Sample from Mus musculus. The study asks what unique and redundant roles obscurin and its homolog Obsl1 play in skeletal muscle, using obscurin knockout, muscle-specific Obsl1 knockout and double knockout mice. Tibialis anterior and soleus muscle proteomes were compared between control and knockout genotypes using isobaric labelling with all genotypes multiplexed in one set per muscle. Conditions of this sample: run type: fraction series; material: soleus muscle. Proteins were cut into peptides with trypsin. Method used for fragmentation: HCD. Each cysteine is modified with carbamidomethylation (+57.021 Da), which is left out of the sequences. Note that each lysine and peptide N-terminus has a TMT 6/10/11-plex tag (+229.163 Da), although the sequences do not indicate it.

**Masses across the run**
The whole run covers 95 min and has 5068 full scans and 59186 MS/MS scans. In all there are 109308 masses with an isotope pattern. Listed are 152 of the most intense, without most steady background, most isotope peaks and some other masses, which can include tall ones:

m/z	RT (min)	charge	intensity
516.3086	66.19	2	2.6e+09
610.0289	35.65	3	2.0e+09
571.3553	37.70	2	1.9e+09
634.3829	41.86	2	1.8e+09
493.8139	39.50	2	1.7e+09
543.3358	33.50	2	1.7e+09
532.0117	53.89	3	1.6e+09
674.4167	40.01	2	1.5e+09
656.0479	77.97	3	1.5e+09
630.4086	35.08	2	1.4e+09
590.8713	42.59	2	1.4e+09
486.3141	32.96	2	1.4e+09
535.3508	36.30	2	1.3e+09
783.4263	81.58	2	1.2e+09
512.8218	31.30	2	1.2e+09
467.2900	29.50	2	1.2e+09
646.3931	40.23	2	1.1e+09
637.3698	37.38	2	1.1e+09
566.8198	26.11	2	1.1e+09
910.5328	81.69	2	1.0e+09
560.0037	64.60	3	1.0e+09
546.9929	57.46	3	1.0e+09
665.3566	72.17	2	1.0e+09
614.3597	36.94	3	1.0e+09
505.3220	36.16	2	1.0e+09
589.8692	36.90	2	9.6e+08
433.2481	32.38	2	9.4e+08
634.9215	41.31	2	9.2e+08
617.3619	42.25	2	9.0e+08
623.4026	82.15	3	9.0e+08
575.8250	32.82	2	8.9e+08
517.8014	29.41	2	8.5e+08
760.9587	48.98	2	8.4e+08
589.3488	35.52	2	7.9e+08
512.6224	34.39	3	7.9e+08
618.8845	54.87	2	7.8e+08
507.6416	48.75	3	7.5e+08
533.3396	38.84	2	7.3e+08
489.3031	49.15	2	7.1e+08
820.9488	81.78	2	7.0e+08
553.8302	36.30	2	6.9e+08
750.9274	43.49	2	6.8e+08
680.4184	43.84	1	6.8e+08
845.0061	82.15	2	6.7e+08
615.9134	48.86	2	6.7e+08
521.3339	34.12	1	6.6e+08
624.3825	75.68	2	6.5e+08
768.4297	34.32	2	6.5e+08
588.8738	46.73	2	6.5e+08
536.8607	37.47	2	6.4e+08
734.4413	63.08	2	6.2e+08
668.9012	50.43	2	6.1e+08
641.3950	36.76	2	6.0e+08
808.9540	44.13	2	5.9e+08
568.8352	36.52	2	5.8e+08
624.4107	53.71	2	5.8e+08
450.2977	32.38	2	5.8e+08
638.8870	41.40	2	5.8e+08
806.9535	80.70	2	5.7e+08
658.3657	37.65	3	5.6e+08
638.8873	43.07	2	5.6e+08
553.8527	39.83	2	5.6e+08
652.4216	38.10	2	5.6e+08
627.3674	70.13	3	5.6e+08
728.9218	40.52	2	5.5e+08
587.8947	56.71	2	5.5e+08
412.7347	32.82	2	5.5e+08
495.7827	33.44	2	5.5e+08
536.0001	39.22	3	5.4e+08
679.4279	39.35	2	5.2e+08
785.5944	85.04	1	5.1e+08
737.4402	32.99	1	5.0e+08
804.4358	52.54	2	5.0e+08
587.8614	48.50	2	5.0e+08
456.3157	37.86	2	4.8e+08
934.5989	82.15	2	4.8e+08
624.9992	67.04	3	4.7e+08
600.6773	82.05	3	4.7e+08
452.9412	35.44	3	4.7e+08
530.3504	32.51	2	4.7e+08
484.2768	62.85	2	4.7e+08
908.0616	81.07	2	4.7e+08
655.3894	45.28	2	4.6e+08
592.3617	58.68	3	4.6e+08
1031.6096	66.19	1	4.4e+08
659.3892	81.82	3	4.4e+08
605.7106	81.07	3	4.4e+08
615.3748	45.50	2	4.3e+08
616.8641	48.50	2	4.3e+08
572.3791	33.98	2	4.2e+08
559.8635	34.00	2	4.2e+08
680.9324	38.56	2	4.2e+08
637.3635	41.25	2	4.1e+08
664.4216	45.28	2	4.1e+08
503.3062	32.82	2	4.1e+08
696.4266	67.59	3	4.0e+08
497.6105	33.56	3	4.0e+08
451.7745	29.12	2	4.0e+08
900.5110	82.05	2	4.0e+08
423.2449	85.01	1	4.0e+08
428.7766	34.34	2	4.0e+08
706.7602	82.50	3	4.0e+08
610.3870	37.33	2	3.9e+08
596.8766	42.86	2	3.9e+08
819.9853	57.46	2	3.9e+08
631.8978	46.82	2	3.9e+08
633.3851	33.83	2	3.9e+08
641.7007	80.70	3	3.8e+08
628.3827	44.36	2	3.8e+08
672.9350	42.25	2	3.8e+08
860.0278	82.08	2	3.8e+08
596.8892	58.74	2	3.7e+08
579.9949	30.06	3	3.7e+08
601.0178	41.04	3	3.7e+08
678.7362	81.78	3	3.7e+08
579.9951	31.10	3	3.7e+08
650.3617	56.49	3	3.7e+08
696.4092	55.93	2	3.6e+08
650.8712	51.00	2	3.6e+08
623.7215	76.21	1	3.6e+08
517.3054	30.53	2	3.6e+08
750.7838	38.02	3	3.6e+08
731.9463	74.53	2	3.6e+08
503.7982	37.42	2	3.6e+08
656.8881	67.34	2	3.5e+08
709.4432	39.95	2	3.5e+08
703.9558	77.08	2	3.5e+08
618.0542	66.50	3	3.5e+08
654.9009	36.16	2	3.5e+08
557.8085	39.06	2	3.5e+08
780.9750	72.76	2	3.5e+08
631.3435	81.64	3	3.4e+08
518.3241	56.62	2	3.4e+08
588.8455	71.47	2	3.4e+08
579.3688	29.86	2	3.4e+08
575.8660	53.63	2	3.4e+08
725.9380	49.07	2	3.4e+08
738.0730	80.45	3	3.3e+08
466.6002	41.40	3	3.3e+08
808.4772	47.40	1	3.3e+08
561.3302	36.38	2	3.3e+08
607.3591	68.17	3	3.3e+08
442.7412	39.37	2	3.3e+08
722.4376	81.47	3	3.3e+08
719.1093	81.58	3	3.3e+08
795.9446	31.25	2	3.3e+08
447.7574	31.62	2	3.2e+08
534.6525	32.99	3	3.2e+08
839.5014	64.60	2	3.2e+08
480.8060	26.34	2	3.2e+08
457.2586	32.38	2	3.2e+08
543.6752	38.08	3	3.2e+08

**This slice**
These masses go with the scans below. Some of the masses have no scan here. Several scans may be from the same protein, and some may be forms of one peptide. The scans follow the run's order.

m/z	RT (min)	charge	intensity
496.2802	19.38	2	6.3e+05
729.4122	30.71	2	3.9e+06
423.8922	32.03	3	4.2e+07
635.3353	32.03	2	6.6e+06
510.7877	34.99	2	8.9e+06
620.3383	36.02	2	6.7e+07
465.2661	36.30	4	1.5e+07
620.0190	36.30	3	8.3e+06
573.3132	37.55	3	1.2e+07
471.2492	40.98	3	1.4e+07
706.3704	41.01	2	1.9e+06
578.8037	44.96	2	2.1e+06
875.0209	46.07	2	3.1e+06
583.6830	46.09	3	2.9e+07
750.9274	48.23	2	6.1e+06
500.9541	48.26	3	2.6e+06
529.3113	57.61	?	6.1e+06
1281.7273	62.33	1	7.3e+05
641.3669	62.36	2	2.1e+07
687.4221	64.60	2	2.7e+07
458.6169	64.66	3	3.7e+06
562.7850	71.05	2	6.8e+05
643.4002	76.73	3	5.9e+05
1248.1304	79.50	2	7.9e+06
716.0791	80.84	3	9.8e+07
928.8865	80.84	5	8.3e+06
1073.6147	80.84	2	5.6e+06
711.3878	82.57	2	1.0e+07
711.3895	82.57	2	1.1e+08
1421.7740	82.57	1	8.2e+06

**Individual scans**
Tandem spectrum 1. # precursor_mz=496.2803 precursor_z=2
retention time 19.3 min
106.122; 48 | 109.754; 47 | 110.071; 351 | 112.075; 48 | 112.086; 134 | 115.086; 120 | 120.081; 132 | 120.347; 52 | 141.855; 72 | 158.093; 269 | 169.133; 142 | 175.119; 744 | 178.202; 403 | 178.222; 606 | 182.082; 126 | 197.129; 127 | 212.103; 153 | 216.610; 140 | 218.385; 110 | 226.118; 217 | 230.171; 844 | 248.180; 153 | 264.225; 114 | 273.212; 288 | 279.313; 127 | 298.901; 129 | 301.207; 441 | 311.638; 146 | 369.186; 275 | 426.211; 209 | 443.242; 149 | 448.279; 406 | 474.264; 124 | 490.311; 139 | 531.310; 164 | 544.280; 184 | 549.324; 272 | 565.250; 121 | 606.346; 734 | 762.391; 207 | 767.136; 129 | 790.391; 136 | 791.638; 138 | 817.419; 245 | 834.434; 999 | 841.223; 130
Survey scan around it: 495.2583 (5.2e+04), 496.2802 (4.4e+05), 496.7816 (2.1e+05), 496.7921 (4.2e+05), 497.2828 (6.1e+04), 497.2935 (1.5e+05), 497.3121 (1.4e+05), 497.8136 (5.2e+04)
Best candidate: AFTGPNR [95%]
Protein: NADH dehydrogenase [ubiquinone] 1 alpha subcomplex subunit 9, mitochondrial (Ndufa9, Q9DC69)
Assigned peaks:
- intact tag, 230.171
- y1, 175.119
- b4, 606.346
- b1, 301.207
- b2, 448.279
- a1, 273.212
- y3-NH3, 369.186
- b3, 549.324
- y1-NH3, 158.093
- y4-NH3, 426.211
- y5, 544.280
- b3-H2O, 531.310
- y4, 443.242
- immonium R-NH3, 112.086
- immonium F, 120.081

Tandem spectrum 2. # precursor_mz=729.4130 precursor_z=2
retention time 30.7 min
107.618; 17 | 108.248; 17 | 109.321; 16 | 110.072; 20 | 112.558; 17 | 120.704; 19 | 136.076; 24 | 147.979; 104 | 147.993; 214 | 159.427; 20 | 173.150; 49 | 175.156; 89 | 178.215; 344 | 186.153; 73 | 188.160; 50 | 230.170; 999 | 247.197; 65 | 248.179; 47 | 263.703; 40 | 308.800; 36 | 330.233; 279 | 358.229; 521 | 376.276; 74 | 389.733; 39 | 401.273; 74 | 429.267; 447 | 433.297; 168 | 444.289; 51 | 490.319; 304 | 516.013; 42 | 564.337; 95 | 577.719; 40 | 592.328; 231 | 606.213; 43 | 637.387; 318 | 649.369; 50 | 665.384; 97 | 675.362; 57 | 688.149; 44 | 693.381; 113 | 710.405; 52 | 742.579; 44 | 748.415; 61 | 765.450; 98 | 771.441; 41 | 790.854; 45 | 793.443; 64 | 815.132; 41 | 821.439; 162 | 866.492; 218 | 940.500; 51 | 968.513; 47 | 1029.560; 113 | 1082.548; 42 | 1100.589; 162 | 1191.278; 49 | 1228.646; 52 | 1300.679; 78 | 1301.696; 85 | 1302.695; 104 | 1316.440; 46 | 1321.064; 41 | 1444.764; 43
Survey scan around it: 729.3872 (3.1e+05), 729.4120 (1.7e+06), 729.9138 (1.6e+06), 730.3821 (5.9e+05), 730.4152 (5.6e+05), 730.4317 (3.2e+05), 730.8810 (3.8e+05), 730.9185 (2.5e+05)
Best candidate: QAYTQFGGK [99%]
Protein: Proteasome subunit alpha type-4 (Psma4, Q9R1P0)
Assigned peaks:
- intact tag, 230.170
- b1, 358.229
- b2, 429.267
- y4, 637.387
- y3, 490.319
- a1, 330.233
- b3, 592.328
- y6, 866.492
- y2, 433.297
- b5, 821.439
- y8, 1100.589
- y7, 1029.560
- b4, 693.381
- y5, 765.450
- a4, 665.384
- a3, 564.337
- y1, 376.276
- a2, 401.273
- a5, 793.443
- y5-NH3, 748.415
- b4-H2O, 675.362
- b6, 968.513
- b8, 1082.548
- immonium Y, 136.076

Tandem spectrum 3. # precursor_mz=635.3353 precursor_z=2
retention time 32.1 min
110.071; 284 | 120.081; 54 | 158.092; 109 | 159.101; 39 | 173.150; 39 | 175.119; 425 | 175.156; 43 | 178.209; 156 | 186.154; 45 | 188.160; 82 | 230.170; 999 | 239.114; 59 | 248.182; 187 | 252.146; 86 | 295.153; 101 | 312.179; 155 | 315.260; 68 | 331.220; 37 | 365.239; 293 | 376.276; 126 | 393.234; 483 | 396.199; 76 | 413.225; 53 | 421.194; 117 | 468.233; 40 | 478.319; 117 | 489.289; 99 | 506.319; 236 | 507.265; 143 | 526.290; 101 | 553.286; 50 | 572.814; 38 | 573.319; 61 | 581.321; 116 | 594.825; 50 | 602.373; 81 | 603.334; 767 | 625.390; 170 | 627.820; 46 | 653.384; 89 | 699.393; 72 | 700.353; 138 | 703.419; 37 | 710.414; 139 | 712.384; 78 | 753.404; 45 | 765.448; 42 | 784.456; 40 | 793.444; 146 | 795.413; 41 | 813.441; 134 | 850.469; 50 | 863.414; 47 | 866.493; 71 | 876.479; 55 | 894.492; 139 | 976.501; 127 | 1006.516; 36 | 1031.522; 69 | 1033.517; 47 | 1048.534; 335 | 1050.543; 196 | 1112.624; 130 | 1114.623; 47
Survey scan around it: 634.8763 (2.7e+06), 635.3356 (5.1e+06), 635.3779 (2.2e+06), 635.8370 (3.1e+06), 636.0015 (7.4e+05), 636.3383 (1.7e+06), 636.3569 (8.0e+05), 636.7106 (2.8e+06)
Best candidate: YIFGM(ox)THR [99%]
Protein: NADH dehydrogenase [ubiquinone] 1 alpha subcomplex subunit 9, mitochondrial (Ndufa9, Q9DC69)
Assigned peaks:
- intact tag, 230.170
- parent-CH4SO(2+), 603.334
- b1, 393.234
- y1, 175.119
- a1, 365.239
- immonium H, 110.071
- b2, 506.319
- a3, 625.390
- y2, 312.179
- b5-CH4SO, 793.444
- b6-CH4SO, 894.492
- b4, 710.414
- y6-CH4SO, 700.353
- y7-CH4SO, 813.441
- a2, 478.319
- y1-NH3, 158.092
- y2-NH3, 295.153
- b3, 653.384
- y3-NH3, 396.199
- immonium F, 120.081
- y3, 413.225
- y5-CH4SO, 553.286

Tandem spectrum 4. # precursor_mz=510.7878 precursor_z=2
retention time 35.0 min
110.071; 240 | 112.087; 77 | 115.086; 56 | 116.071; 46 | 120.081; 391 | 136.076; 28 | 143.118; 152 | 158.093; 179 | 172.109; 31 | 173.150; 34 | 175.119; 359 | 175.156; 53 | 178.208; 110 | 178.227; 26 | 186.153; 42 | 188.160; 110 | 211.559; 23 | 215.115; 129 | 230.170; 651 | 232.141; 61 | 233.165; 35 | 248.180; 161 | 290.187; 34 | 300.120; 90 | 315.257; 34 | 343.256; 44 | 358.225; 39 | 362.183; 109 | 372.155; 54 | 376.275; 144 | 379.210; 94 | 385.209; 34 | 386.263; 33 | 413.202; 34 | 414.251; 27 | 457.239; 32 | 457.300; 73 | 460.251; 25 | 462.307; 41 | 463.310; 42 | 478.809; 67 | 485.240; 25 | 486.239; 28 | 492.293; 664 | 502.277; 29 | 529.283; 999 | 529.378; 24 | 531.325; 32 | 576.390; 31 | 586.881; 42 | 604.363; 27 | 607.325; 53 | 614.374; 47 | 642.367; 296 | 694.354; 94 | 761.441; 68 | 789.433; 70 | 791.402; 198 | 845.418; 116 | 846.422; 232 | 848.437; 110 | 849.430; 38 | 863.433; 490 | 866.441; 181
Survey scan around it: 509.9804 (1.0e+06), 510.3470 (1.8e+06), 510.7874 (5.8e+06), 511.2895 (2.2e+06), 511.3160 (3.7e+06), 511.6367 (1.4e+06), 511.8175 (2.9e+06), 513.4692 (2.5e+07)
Best candidate: PSDIFGR [99%]
Protein: NADH dehydrogenase [ubiquinone] 1 alpha subcomplex subunit 9, mitochondrial (Ndufa9, Q9DC69)
Assigned peaks:
- b3, 529.283
- y4, 492.293
- intact tag, 230.170
- immonium F, 120.081
- y1, 175.119
- b4, 642.367
- y1-NH3, 158.093
- y2-NH3, 215.115
- y3-NH3, 362.183
- y6, 694.354
- y3, 379.210
- immonium R-NH3, 112.087
- b5, 789.433
- a5, 761.441
- y2, 232.141
- y5, 607.325
- a4, 614.374
- a2, 386.263
- parent-NH3(2+), 502.277
- b2, 414.251

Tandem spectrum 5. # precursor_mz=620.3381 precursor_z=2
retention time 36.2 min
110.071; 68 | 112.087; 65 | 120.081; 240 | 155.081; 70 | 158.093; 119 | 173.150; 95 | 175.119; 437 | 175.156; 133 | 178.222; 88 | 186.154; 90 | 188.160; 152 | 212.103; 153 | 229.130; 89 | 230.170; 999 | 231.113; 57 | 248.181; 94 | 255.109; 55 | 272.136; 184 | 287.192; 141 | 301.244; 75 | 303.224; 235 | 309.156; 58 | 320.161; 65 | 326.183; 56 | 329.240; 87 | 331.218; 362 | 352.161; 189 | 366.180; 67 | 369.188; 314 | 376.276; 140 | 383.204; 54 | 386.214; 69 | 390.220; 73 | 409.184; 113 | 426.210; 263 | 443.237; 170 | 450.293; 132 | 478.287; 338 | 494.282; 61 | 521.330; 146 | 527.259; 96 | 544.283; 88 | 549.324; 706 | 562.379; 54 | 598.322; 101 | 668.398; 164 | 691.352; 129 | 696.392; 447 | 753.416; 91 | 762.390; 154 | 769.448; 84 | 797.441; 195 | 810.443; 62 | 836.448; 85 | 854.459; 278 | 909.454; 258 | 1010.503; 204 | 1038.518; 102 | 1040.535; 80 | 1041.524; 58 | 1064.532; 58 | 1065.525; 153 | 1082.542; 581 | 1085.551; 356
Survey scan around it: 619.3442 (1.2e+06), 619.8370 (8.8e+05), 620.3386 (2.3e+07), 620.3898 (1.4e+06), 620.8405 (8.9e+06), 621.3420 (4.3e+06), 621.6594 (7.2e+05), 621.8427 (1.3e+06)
Against scan 1, the neutral mass is about 248.12 Da heavier. Recurring here: scan 1's y1, y4 and y5. Shifted by that mass: that scan's b1 to 549.324 (b3 here), b2 to 696.392 (b4 here), b3 to 797.441 (b5 here), b4 to 854.459 (b6 here).
Best candidate: TFAFTGPNR [99%]
Protein: NADH dehydrogenase [ubiquinone] 1 alpha subcomplex subunit 9, mitochondrial (Ndufa9, Q9DC69)
Assigned peaks:
- intact tag, 230.170
- b3, 549.324
- b4, 696.392
- y1, 175.119
- b1, 331.218
- b2, 478.287
- y3-NH3, 369.188
- b6, 854.459
- y4-NH3, 426.210
- y8, 909.454
- immonium F, 120.081
- a1, 303.224
- b5, 797.441
- y2-NH3, 272.136
- y4, 443.237
- a4, 668.398
- y7, 762.390
- int(PN), 212.103
- a3, 521.330
- a2, 450.293
- y6, 691.352
- y1-NH3, 158.093
- y5-NH3, 527.259
- y5, 544.283
- b6-H2O, 836.448
- a5, 769.448
- int(GP), 155.081
- y3, 386.214
- int(FAF), 366.180
- immonium R-NH3, 112.087
- int(AFT), 320.161

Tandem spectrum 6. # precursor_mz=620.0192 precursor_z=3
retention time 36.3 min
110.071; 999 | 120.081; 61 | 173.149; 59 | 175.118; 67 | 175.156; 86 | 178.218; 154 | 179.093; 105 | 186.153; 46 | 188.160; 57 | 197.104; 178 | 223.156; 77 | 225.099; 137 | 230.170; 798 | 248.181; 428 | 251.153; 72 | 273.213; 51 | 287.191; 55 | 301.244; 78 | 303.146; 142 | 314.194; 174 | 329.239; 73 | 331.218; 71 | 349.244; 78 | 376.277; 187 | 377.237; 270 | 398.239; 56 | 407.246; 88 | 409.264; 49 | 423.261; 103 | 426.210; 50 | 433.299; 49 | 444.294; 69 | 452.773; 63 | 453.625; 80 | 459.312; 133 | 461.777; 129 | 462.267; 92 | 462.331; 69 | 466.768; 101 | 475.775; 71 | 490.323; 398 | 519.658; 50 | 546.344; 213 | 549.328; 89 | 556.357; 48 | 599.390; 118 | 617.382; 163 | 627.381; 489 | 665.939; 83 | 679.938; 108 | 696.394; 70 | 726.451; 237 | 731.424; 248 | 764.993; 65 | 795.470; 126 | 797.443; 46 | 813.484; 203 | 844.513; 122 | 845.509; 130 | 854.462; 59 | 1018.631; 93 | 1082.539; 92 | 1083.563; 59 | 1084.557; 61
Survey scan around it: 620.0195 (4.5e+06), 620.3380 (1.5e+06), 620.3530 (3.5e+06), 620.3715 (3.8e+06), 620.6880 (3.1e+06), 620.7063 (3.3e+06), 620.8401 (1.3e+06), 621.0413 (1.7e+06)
Best candidate: FIHVSHLNASM(ox)K [99%]
Protein: NADH dehydrogenase [ubiquinone] 1 alpha subcomplex subunit 9, mitochondrial (Ndufa9, Q9DC69)
Assigned peaks:
- immonium H, 110.071
- intact tag, 230.170
- b3, 627.381
- b2, 490.323
- b1, 377.237
- y5-CH4SO, 731.424
- b4, 726.451
- y3-CH4SO, 546.344
- b5, 813.484
- y1, 376.277
- int(SH-CO), 197.104
- b3(2+), 314.194
- y4-CH4SO, 617.382
- int(SH), 225.099
- y2-CH4SO, 459.312
- y6-CH4SO iso1, 845.509
- b5-H2O, 795.470
- y6-CH4SO, 844.513
- a3, 599.390
- b6-H2O(2+), 466.768
- b5(2+), 407.246
- a1, 349.244
- int(IH-CO), 223.156
- int(IH), 251.153
- b6(2+), 475.775
- a2, 462.331
- immonium F, 120.081
- b5-H2O(2+), 398.239
Probably mixed in: TFAFTGPNR, 2+, precursor 620.34. Ions: y1 175.118, b3 549.328, b4 696.394, b5 797.443, b6 854.462

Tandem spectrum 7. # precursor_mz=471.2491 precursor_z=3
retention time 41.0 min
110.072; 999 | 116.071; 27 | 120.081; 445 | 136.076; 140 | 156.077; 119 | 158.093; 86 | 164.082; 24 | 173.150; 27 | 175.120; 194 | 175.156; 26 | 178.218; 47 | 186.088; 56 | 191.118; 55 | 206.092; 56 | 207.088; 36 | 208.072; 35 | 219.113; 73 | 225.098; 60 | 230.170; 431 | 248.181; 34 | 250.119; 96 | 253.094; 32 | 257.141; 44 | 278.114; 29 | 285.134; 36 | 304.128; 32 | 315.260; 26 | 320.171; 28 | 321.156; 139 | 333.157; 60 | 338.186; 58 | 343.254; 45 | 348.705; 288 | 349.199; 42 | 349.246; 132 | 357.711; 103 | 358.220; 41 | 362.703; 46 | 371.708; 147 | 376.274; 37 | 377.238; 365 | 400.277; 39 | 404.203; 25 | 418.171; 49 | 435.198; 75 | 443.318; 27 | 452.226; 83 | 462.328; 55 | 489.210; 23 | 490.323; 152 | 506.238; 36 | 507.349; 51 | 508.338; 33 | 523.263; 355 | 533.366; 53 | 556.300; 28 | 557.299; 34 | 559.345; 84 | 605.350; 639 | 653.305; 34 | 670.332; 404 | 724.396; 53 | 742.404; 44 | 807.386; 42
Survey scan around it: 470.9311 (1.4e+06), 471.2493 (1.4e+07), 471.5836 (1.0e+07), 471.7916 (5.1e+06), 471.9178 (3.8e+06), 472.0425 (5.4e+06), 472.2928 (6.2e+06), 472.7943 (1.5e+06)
Best candidate: FLN(deam)HFANYR [99%]
Protein: NADH dehydrogenase [ubiquinone] 1 alpha subcomplex subunit 9, mitochondrial (Ndufa9, Q9DC69)
Assigned peaks:
- immonium H, 110.072
- b3, 605.350
- immonium F, 120.081
- intact tag, 230.170
- y5, 670.332
- b1, 377.238
- y4, 523.263
- y1, 175.120
- b2, 490.323
- b4(2+), 371.708
- immonium Y, 136.076
- y2-NH3, 321.156
- a1, 349.246
- int(NY-CO), 250.119
- y1-NH3, 158.093
- y3, 452.226
- y3-NH3, 435.198
- int(FA), 219.113
- int(N(deam)H-CO), 225.098
- int(FAN), 333.157
- y2, 338.186
- int(AN), 186.088
- a2, 462.328
- int(FA-CO), 191.118
- b4-H2O, 724.396
- b4-H2O(2+), 362.703
- b4, 742.404
- int(HF-CO), 257.141
- y6, 807.386
- int(HF), 285.134
- y4-NH3, 506.238
- y5-NH3, 653.305
- int(N(deam)H), 253.094
- int(NY), 278.114
- y2-H2O, 320.171
- y6(2+), 404.203

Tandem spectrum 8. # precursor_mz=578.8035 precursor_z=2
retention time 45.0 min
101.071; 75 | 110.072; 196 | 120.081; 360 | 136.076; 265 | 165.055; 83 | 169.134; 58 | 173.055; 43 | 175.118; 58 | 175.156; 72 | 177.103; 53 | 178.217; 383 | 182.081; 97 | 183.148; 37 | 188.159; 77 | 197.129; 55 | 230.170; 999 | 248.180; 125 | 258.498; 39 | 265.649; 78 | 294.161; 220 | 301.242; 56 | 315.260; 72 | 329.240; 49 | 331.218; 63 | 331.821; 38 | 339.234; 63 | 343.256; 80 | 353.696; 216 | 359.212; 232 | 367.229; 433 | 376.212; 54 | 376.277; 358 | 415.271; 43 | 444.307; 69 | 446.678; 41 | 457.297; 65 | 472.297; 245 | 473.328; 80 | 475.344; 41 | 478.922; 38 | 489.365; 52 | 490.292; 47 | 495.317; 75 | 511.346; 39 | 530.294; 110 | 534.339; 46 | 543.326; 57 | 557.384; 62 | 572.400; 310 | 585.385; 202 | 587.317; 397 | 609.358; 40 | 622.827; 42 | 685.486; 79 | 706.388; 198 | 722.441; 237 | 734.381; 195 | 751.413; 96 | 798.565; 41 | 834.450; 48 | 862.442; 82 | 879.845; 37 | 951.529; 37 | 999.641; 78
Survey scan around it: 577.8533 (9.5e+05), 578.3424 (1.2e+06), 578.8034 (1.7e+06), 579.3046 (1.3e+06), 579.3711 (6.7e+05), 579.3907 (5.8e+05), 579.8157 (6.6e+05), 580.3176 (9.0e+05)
Best candidate: HYGFQLY [95%]
Protein: Proteasome subunit alpha type-4 (Psma4, Q9R1P0)
Assigned peaks:
- intact tag, 230.170
- b1, 367.229
- b3, 587.317
- immonium F, 120.081
- immonium Y, 136.076
- a4, 706.388
- immonium H, 110.072
- b4, 734.381
- b2, 530.294
- y1, 182.081
- b5, 862.442
- immonium Q, 101.071
- a1, 339.234
- a5, 834.450

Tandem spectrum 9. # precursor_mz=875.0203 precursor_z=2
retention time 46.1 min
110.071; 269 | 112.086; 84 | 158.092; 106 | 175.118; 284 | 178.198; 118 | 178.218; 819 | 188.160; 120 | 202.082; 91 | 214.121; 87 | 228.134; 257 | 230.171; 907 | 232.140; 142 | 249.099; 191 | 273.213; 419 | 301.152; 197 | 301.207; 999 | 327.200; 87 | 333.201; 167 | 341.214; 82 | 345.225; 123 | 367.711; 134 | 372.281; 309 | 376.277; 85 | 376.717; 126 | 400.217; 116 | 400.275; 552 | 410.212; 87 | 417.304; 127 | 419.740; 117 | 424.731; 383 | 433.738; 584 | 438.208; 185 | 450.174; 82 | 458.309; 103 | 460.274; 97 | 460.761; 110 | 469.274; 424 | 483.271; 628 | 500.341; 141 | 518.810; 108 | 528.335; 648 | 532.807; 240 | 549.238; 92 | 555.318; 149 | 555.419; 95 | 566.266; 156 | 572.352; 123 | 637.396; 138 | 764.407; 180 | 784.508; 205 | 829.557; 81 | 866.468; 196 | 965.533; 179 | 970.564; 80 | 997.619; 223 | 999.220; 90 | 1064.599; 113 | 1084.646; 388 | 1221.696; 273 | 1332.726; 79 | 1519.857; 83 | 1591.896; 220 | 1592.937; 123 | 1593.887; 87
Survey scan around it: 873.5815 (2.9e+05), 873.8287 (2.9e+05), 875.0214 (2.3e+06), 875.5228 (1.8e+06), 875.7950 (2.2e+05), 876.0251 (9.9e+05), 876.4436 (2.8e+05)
Best candidate: AVQHSNVVINLIGR [99%]
Protein: NADH dehydrogenase [ubiquinone] 1 alpha subcomplex subunit 9, mitochondrial (Ndufa9, Q9DC69)
Assigned peaks:
- b1, 301.207
- intact tag, 230.171
- b3, 528.335
- b7(2+), 483.271
- b2, 400.275
- a1, 273.213
- y10, 1084.646
- a2, 372.281
- y1, 175.118
- y11, 1221.696
- immonium H, 110.071
- int(VQ), 228.134
- b8(2+), 532.807
- y9, 997.619
- y7, 784.508
- int(SNV), 301.152
- b6, 866.468
- int(HSNV), 438.208
- b7, 965.533
- y5-NH3, 555.318
- y2, 232.140
- a3, 500.341
- y5, 572.352
- y3, 345.225
- int(SNVV), 400.217
- b8, 1064.599
- y1-NH3, 158.092
- y4, 458.309
- int(SN), 202.082
- int(NV), 214.121
- immonium R-NH3, 112.086
- y12-NH3, 1332.726

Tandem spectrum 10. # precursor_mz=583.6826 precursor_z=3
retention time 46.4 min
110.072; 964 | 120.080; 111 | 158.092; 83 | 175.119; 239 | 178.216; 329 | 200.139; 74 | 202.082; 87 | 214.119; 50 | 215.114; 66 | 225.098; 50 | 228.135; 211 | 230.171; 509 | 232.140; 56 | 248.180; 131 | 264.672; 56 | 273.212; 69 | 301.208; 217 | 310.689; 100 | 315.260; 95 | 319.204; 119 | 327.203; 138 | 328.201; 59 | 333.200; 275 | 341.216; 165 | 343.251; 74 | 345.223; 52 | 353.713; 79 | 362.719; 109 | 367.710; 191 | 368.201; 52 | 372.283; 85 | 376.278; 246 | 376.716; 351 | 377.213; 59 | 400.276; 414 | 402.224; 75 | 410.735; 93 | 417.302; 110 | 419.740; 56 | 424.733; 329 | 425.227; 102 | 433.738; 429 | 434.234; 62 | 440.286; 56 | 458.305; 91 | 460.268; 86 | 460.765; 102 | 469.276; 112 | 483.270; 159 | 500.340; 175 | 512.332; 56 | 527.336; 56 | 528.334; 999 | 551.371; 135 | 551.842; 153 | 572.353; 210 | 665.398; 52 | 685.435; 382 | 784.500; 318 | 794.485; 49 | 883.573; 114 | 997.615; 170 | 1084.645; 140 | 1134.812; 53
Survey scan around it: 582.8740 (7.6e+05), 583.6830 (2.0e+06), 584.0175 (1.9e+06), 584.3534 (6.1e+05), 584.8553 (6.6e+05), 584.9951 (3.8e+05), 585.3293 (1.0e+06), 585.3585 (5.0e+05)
Same neutral mass as scan 9, at another charge and at about the same time. Recurring here: scan 9's y1, y2, y3, y4, y5, y7, y9 and y10.
Best candidate: AVQHSNVVINLIGR [99%]
Protein: NADH dehydrogenase [ubiquinone] 1 alpha subcomplex subunit 9, mitochondrial (Ndufa9, Q9DC69)
Assigned peaks:
- b3, 528.334
- immonium H, 110.072
- intact tag, 230.171
- b6(2+), 433.738
- b2, 400.276
- y6, 685.435
- b5(2+), 376.716
- b6-H2O(2+), 424.733
- y7, 784.500
- b4(2+), 333.200
- y1, 175.119
- b1, 301.208
- int(VQ), 228.135
- y5, 572.353
- b5-H2O(2+), 367.710
- a3, 500.340
- y9, 997.615
- int(INL), 341.216
- b7(2+), 483.270
- y10, 1084.645
- int(VIN), 327.203
- y8, 883.573
- b6-NH3(2+), 425.227
- y4, 458.305
- int(SN), 202.082
- a2, 372.283
- y1-NH3, 158.092
- int(VQ-CO), 200.139
- a1, 273.212
- y2-NH3, 215.114
- y3-NH3, 328.201
- y2, 232.140
- int(VINL), 440.286
- b4, 665.398
- y3, 345.223
- b5-NH3(2+), 368.201
- int(HS), 225.098
- int(NV), 214.119

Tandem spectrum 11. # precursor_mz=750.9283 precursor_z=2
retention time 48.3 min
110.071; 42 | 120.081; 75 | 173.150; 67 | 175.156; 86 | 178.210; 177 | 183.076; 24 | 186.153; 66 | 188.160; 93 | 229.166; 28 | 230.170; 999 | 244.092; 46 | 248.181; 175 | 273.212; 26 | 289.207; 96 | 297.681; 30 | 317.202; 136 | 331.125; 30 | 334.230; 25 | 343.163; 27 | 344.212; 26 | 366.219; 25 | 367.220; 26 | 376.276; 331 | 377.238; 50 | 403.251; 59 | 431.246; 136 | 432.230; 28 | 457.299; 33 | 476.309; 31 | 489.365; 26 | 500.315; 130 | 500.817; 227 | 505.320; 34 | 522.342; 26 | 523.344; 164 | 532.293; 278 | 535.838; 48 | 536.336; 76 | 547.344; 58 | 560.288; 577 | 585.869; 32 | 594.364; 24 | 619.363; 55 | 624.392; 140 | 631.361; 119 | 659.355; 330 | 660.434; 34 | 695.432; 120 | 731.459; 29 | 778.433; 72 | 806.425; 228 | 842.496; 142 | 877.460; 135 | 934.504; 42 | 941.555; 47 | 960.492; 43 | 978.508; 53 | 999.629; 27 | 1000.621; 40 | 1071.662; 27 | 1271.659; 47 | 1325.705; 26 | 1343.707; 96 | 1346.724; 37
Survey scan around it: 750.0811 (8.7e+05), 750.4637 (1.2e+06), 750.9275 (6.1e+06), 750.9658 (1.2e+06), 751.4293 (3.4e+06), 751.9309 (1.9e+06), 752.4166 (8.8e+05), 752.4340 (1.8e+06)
Best candidate: SNEVFATFK [99%]
Protein: Beta-taxilin (Txlnb, Q8VBT1)
Assigned peaks:
- intact tag, 230.170
- b3, 560.288
- y1, 376.276
- b4, 659.355
- a3, 532.293
- b5, 806.425
- y2, 523.344
- y5, 842.496
- y3, 624.392
- b2, 431.246
- b1, 317.202
- b6, 877.460
- y4, 695.432
- a4, 631.361
- a1, 289.207
- immonium F, 120.081
- a5, 778.433
- a2, 403.251
- b7, 978.508
- int(NE), 244.092
- b7-H2O, 960.492
- int(NEV), 343.163

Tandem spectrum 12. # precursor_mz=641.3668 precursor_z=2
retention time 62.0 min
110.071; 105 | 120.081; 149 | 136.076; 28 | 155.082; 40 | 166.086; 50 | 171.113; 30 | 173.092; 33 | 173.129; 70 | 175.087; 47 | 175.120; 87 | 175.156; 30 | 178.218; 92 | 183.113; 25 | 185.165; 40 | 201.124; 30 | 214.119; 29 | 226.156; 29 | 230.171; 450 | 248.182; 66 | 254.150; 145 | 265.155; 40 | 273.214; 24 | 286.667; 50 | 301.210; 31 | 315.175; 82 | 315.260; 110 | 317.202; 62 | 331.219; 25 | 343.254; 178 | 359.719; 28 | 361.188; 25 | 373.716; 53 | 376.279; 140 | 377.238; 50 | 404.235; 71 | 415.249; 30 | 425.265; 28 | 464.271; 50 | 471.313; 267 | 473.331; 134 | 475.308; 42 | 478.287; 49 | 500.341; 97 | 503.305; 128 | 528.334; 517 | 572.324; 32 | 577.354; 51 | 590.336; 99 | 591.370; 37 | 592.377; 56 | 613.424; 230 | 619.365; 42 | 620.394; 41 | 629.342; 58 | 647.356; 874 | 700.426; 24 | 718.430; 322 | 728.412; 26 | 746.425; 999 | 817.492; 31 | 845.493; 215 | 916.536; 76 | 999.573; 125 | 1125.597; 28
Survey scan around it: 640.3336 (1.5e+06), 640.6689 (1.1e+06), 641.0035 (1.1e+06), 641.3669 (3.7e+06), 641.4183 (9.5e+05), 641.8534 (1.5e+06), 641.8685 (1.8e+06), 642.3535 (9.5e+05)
Best candidate: SSVSGVVATVF [99%]
Protein: NADH dehydrogenase [ubiquinone] 1 alpha subcomplex subunit 9, mitochondrial (Ndufa9, Q9DC69)
Assigned peaks:
- b6, 746.425
- b5, 647.356
- intact tag, 230.171
- a6, 718.430
- b7, 845.493
- immonium F, 120.081
- b3, 503.305
- b9-H2O, 999.573
- b4, 590.336
- b8, 916.536
- b2, 404.235
- int(TV-CO), 173.129
- b1, 317.202
- b5-H2O, 629.342
- y1, 166.086
- a5, 619.365
- a3, 475.308
- int(AT-H2O), 155.082
- y2, 265.155
- int(AT), 173.092
- b4-H2O, 572.324
- int(TV), 201.124
- int(VA), 171.113
- b6-H2O, 728.412
- int(TV-H2O), 183.113

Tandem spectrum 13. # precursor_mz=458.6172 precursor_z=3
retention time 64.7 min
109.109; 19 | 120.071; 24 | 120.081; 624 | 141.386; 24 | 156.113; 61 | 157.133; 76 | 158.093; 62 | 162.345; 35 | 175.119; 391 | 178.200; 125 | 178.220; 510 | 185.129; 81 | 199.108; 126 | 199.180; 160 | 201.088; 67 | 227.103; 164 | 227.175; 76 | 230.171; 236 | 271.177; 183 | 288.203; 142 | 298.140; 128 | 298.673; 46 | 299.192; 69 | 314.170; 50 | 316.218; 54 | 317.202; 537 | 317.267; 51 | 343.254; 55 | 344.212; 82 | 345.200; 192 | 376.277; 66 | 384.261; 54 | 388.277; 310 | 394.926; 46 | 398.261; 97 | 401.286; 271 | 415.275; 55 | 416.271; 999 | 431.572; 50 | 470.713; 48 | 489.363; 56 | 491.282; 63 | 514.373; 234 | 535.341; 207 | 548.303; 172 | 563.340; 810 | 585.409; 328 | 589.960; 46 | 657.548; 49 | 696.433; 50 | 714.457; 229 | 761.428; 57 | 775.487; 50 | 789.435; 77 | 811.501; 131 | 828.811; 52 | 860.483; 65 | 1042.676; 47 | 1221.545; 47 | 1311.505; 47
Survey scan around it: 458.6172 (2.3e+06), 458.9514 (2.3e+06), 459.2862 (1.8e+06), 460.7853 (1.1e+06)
Best candidate: SVFPEAIIIR [99%]
Protein: NADH dehydrogenase [ubiquinone] 1 alpha subcomplex subunit 9, mitochondrial (Ndufa9, Q9DC69)
Assigned peaks:
- b2, 416.271
- b3, 563.340
- immonium F, 120.081
- b1, 317.202
- y1, 175.119
- y5, 585.409
- a2, 388.277
- y3, 401.286
- intact tag, 230.171
- y4, 514.373
- y6, 714.457
- a3, 535.341
- y2-NH3, 271.177
- int(PE), 227.103
- int(II-CO), 199.180
- y2, 288.203
- y7, 811.501
- int(PEA), 298.140
- int(PE-CO), 199.108
- b2-H2O, 398.261
- int(AI), 185.129
- b5, 789.435
- int(AI-CO), 157.133
- int(II), 227.175
- int(EA), 201.088
- y1-NH3, 158.093
- y3-NH3, 384.261
- y6-H2O, 696.433
- int(EAI), 314.170

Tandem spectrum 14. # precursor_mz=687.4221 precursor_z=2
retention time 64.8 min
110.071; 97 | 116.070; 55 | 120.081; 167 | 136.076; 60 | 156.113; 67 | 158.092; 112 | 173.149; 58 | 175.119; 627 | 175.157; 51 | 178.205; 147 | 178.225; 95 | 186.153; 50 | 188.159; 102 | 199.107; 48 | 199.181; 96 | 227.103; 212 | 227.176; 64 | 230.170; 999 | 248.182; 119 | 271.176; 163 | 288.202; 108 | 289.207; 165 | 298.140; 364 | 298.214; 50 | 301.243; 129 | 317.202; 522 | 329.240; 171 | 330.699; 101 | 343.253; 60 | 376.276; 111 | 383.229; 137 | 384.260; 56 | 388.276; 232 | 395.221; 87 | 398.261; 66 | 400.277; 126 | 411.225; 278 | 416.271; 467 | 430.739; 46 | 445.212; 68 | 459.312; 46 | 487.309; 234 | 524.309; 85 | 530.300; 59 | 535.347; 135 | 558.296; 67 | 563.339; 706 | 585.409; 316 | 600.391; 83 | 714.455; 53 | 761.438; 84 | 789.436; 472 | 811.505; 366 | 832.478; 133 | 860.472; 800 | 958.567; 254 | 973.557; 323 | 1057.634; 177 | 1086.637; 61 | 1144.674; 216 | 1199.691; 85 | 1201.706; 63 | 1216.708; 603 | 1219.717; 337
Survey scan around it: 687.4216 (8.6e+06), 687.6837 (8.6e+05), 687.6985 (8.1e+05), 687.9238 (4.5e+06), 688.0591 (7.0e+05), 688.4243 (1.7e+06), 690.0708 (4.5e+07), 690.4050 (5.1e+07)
Same neutral mass as scan 13, in a different charge state and at about the same time. The peaks in common include scan 13's b2, b3, b5, y1, y2, y5, y6 and y7.
Best candidate: SVFPEAIIIR [99%]
Protein: NADH dehydrogenase [ubiquinone] 1 alpha subcomplex subunit 9, mitochondrial (Ndufa9, Q9DC69)
Assigned peaks:
- intact tag, 230.170
- b6, 860.472
- b3, 563.339
- y1, 175.119
- b1, 317.202
- b5, 789.436
- b2, 416.271
- y7, 811.505
- int(PEA), 298.140
- b7, 973.557
- y5, 585.409
- int(PEAI), 411.225
- y8, 958.567
- a2, 388.276
- int(PE), 227.103
- y9, 1057.634
- immonium F, 120.081
- a1, 289.207
- y2-NH3, 271.176
- a3, 535.347
- a6, 832.478
- y1-NH3, 158.092
- y2, 288.202
- int(II-CO), 199.181
- int(PEAII), 524.309
- a5, 761.438
- int(FPEA), 445.212
- b2-H2O, 398.261
- int(II), 227.176
- b8, 1086.637
- y3-NH3, 384.260
- y6, 714.455
- int(AII), 298.214
- int(PE-CO), 199.107

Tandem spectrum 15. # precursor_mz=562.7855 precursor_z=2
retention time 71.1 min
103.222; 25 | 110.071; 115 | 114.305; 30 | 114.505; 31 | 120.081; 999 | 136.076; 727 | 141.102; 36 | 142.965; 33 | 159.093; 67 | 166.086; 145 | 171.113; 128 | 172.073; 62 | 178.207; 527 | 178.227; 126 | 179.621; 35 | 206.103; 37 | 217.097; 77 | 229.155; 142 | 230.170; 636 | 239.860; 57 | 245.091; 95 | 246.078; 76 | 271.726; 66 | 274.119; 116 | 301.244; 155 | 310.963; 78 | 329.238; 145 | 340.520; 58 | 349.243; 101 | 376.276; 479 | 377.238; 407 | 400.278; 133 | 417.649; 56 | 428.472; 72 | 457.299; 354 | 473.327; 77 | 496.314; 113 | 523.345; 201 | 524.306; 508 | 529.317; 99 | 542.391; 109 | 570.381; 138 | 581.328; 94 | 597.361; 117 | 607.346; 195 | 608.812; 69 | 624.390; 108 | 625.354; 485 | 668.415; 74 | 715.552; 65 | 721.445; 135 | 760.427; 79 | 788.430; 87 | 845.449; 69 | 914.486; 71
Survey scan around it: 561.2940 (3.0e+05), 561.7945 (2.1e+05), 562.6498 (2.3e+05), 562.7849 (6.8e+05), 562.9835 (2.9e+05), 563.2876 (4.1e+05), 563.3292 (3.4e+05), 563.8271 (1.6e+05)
Best candidate: FFTYGNF [98%]
Protein: Presequence protease, mitochondrial (Pitrm1, Q8K411)
Assigned peaks:
- immonium F, 120.081
- immonium Y, 136.076
- intact tag, 230.170
- b2, 524.306
- b3, 625.354
- b1, 377.238
- b3-H2O, 607.346
- y1, 166.086
- a3, 597.361
- a2, 496.314
- a1, 349.243
- int(GN), 172.073

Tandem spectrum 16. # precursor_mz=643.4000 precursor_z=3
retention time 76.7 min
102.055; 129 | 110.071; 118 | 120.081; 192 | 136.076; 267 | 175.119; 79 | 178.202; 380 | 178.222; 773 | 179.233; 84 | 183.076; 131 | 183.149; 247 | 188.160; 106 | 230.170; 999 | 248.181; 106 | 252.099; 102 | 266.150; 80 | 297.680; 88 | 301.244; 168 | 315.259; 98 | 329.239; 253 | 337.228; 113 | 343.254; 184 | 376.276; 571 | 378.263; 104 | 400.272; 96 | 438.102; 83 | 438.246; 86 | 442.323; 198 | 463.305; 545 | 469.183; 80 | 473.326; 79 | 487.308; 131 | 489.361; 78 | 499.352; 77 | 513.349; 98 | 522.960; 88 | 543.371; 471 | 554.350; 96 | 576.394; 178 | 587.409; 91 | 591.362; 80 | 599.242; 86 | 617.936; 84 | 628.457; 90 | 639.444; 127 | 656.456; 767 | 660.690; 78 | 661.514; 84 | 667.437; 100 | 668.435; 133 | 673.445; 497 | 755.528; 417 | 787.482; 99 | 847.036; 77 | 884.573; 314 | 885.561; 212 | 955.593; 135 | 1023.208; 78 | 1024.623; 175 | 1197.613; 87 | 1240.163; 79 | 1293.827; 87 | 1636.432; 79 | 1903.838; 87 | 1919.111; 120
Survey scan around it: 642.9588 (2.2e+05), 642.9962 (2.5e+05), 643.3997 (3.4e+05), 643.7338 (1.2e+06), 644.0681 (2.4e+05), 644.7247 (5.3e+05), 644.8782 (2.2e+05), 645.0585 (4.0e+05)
Best candidate: VLTIVEASVNPISK [99%]
Protein: Erbin (Erbin, Q80TH2)
Assigned peaks:
- intact tag, 230.170
- b4, 656.456
- y1, 376.276
- y2, 463.305
- y4, 673.445
- b3, 543.371
- b5, 755.528
- b6, 884.573
- b1, 329.239
- b2, 442.323
- y3, 576.394
- b8-H2O, 1024.623
- a1, 301.244
- b7, 955.593
- immonium E, 102.055
- y4(2+), 337.228
- y5, 787.482
- a4, 628.457

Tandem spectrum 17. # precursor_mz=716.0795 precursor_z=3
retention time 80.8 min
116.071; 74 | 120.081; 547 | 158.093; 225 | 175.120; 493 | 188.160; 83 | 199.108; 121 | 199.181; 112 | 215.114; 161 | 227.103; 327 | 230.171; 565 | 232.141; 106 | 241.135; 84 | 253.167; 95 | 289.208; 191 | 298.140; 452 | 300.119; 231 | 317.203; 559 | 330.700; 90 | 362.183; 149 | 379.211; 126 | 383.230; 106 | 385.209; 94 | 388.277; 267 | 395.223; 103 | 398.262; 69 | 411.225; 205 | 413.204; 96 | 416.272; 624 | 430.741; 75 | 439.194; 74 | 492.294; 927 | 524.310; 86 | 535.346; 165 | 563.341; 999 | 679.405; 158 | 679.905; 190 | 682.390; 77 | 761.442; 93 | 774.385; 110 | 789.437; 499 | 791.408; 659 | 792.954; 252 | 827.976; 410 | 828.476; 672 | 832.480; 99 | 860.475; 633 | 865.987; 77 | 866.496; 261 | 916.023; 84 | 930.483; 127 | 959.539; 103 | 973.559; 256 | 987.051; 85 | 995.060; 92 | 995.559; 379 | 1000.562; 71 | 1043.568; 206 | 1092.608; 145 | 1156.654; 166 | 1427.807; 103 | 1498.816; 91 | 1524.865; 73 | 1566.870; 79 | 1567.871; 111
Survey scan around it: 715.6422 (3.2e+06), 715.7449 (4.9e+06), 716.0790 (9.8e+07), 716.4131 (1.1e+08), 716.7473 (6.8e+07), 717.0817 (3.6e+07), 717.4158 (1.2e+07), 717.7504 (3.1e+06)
Against scan 13, this peptide measures about 772.39 Da heavier. Recurring here: scan 13's b1, b2, b3, b5 and y1.
Best candidate: SVFPEAIIIRPSDIFGR [99%]
Protein: NADH dehydrogenase [ubiquinone] 1 alpha subcomplex subunit 9, mitochondrial (Ndufa9, Q9DC69)
Assigned peaks:
- b3, 563.341
- y4, 492.294
- b13(2+) iso1, 828.476
- y7, 791.408
- b6, 860.475
- b2, 416.272
- intact tag, 230.171
- b1, 317.203
- immonium F, 120.081
- b5, 789.437
- y1, 175.120
- int(PEA), 298.140
- b13(2+), 827.976
- int(PE), 227.103
- a2, 388.277
- b7, 973.559
- int(PSD), 300.119
- y1-NH3, 158.093
- y9-NH3, 1043.568
- int(PEAI), 411.225
- a1, 289.208
- y12(2+) iso1, 679.905
- y10-NH3, 1156.654
- a3, 535.346
- y2-NH3, 215.114
- y12(2+), 679.405
- y3-NH3, 362.183
- y8-NH3, 930.483
- y3, 379.211
- int(PE-CO), 199.108
- y14-NH3 iso1, 1567.871
- y7-NH3, 774.385
- y2, 232.141
- a6, 832.480
- int(PSDI), 413.204
- a5, 761.442
- int(PEAII), 524.310
- y14-NH3, 1566.870
- y15(2+), 865.987
- b2-H2O, 398.262

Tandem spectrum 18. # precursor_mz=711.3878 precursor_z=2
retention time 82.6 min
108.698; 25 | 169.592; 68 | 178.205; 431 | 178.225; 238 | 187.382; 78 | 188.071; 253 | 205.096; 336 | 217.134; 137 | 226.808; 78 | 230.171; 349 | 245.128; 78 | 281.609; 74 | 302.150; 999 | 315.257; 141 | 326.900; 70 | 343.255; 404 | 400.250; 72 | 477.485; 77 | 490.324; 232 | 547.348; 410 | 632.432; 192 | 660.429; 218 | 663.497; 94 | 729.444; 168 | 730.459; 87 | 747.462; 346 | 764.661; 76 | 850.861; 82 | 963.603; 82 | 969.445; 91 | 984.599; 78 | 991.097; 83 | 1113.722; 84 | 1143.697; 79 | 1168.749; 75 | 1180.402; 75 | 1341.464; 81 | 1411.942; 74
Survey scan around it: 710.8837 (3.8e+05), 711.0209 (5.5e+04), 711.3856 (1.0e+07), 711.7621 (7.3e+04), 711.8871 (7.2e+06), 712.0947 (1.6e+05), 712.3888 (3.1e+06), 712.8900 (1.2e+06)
Best candidate: LFGLSPFEPW [99%]
Protein: NADH dehydrogenase [ubiquinone] 1 alpha subcomplex subunit 9, mitochondrial (Ndufa9, Q9DC69)
Assigned peaks:
- y2, 302.150
- b3, 547.348
- b1, 343.255
- intact tag, 230.171
- b5, 747.462
- y1, 205.096
- b2, 490.324
- b4, 660.429
- a4, 632.432
- b5-H2O, 729.444
- a1, 315.257
- int(PF-CO), 217.134
- int(PF), 245.128

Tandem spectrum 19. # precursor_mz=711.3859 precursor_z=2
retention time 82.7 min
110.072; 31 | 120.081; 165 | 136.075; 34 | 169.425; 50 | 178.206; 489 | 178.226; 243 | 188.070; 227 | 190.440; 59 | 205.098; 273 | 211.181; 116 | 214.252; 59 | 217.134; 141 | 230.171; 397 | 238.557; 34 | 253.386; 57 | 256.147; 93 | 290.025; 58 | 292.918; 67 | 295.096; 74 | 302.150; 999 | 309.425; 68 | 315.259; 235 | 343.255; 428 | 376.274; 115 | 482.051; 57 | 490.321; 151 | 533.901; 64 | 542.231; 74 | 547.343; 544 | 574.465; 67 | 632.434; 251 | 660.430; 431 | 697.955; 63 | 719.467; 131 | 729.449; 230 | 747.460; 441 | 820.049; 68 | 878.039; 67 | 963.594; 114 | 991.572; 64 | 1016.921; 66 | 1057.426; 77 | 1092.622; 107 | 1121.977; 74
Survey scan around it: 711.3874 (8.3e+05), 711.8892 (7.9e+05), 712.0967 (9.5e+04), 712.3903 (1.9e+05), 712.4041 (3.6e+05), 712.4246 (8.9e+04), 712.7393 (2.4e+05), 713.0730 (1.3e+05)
The same precursor as scan 18 and at about the same time. The peaks in common include scan 18's b1, b2, b3, b4, b5, y1 and y2.
Best candidate: LFGLSPFEPW [99%]
Protein: NADH dehydrogenase [ubiquinone] 1 alpha subcomplex subunit 9, mitochondrial (Ndufa9, Q9DC69)
Assigned peaks:
- y2, 302.150
- b3, 547.343
- b5, 747.460
- b4, 660.430
- b1, 343.255
- intact tag, 230.171
- y1, 205.098
- a4, 632.434
- a1, 315.259
- b5-H2O, 729.449
- immonium F, 120.081
- b2, 490.321
- a5, 719.467
- b7, 991.572

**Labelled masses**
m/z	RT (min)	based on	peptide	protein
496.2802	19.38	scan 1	AFTGPNR	Ndufa9
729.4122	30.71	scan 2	QAYTQFGGK	Psma4
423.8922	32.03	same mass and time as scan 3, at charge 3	YIFGM(ox)THR	Ndufa9
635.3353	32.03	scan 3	YIFGM(ox)THR	Ndufa9
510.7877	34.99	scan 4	PSDIFGR	Ndufa9
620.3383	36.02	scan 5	TFAFTGPNR	Ndufa9
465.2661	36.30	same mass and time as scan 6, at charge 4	FIHVSHLNASM(ox)K	Ndufa9
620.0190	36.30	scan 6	FIHVSHLNASM(ox)K	Ndufa9
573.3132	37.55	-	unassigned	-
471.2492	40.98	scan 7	FLN(deam)HFANYR	Ndufa9
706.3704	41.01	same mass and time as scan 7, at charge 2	FLN(deam)HFANYR	Ndufa9
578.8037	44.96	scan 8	HYGFQLY	Psma4
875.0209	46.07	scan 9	AVQHSNVVINLIGR	Ndufa9
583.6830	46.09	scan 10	AVQHSNVVINLIGR	Ndufa9
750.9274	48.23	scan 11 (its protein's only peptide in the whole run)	SNEVFATFK	Txlnb (rests on one peptide)
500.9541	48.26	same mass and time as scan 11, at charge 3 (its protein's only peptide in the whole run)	SNEVFATFK	Txlnb (rests on one peptide)
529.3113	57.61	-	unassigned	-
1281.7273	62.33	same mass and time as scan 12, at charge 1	SSVSGVVATVF	Ndufa9
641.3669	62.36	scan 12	SSVSGVVATVF	Ndufa9
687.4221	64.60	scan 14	SVFPEAIIIR	Ndufa9
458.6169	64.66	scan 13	SVFPEAIIIR	Ndufa9
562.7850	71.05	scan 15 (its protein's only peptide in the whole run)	FFTYGNF	Pitrm1 (rests on one peptide)
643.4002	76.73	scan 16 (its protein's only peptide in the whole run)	VLTIVEASVNPISK	Erbin (rests on one peptide)
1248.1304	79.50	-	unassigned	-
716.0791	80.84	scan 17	SVFPEAIIIRPSDIFGR	Ndufa9
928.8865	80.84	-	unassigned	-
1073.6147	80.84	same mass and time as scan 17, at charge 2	SVFPEAIIIRPSDIFGR	Ndufa9
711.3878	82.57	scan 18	LFGLSPFEPW	Ndufa9
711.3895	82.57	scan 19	LFGLSPFEPW	Ndufa9
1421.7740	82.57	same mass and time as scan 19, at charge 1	LFGLSPFEPW	Ndufa9

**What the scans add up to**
- Scans 1, 3, 4, 5, 6, 7, 9, 10, 12, 13, 14, 17, 18 and 19: 11 peptides of NADH dehydrogenase [ubiquinone] 1 alpha subcomplex subunit 9, mitochondrial (Ndufa9, Q9DC69). These scans cover residues 49-59, 119-132, 164-175, 193-209, 213-221, 262-270, 279-286 and 304-313 of its 377 residues.
- Scans 2 and 8: 2 peptides of Proteasome subunit alpha type-4 (Psma4, Q9R1P0). These scans cover residues 119-127 and 142-148 of its 261 residues.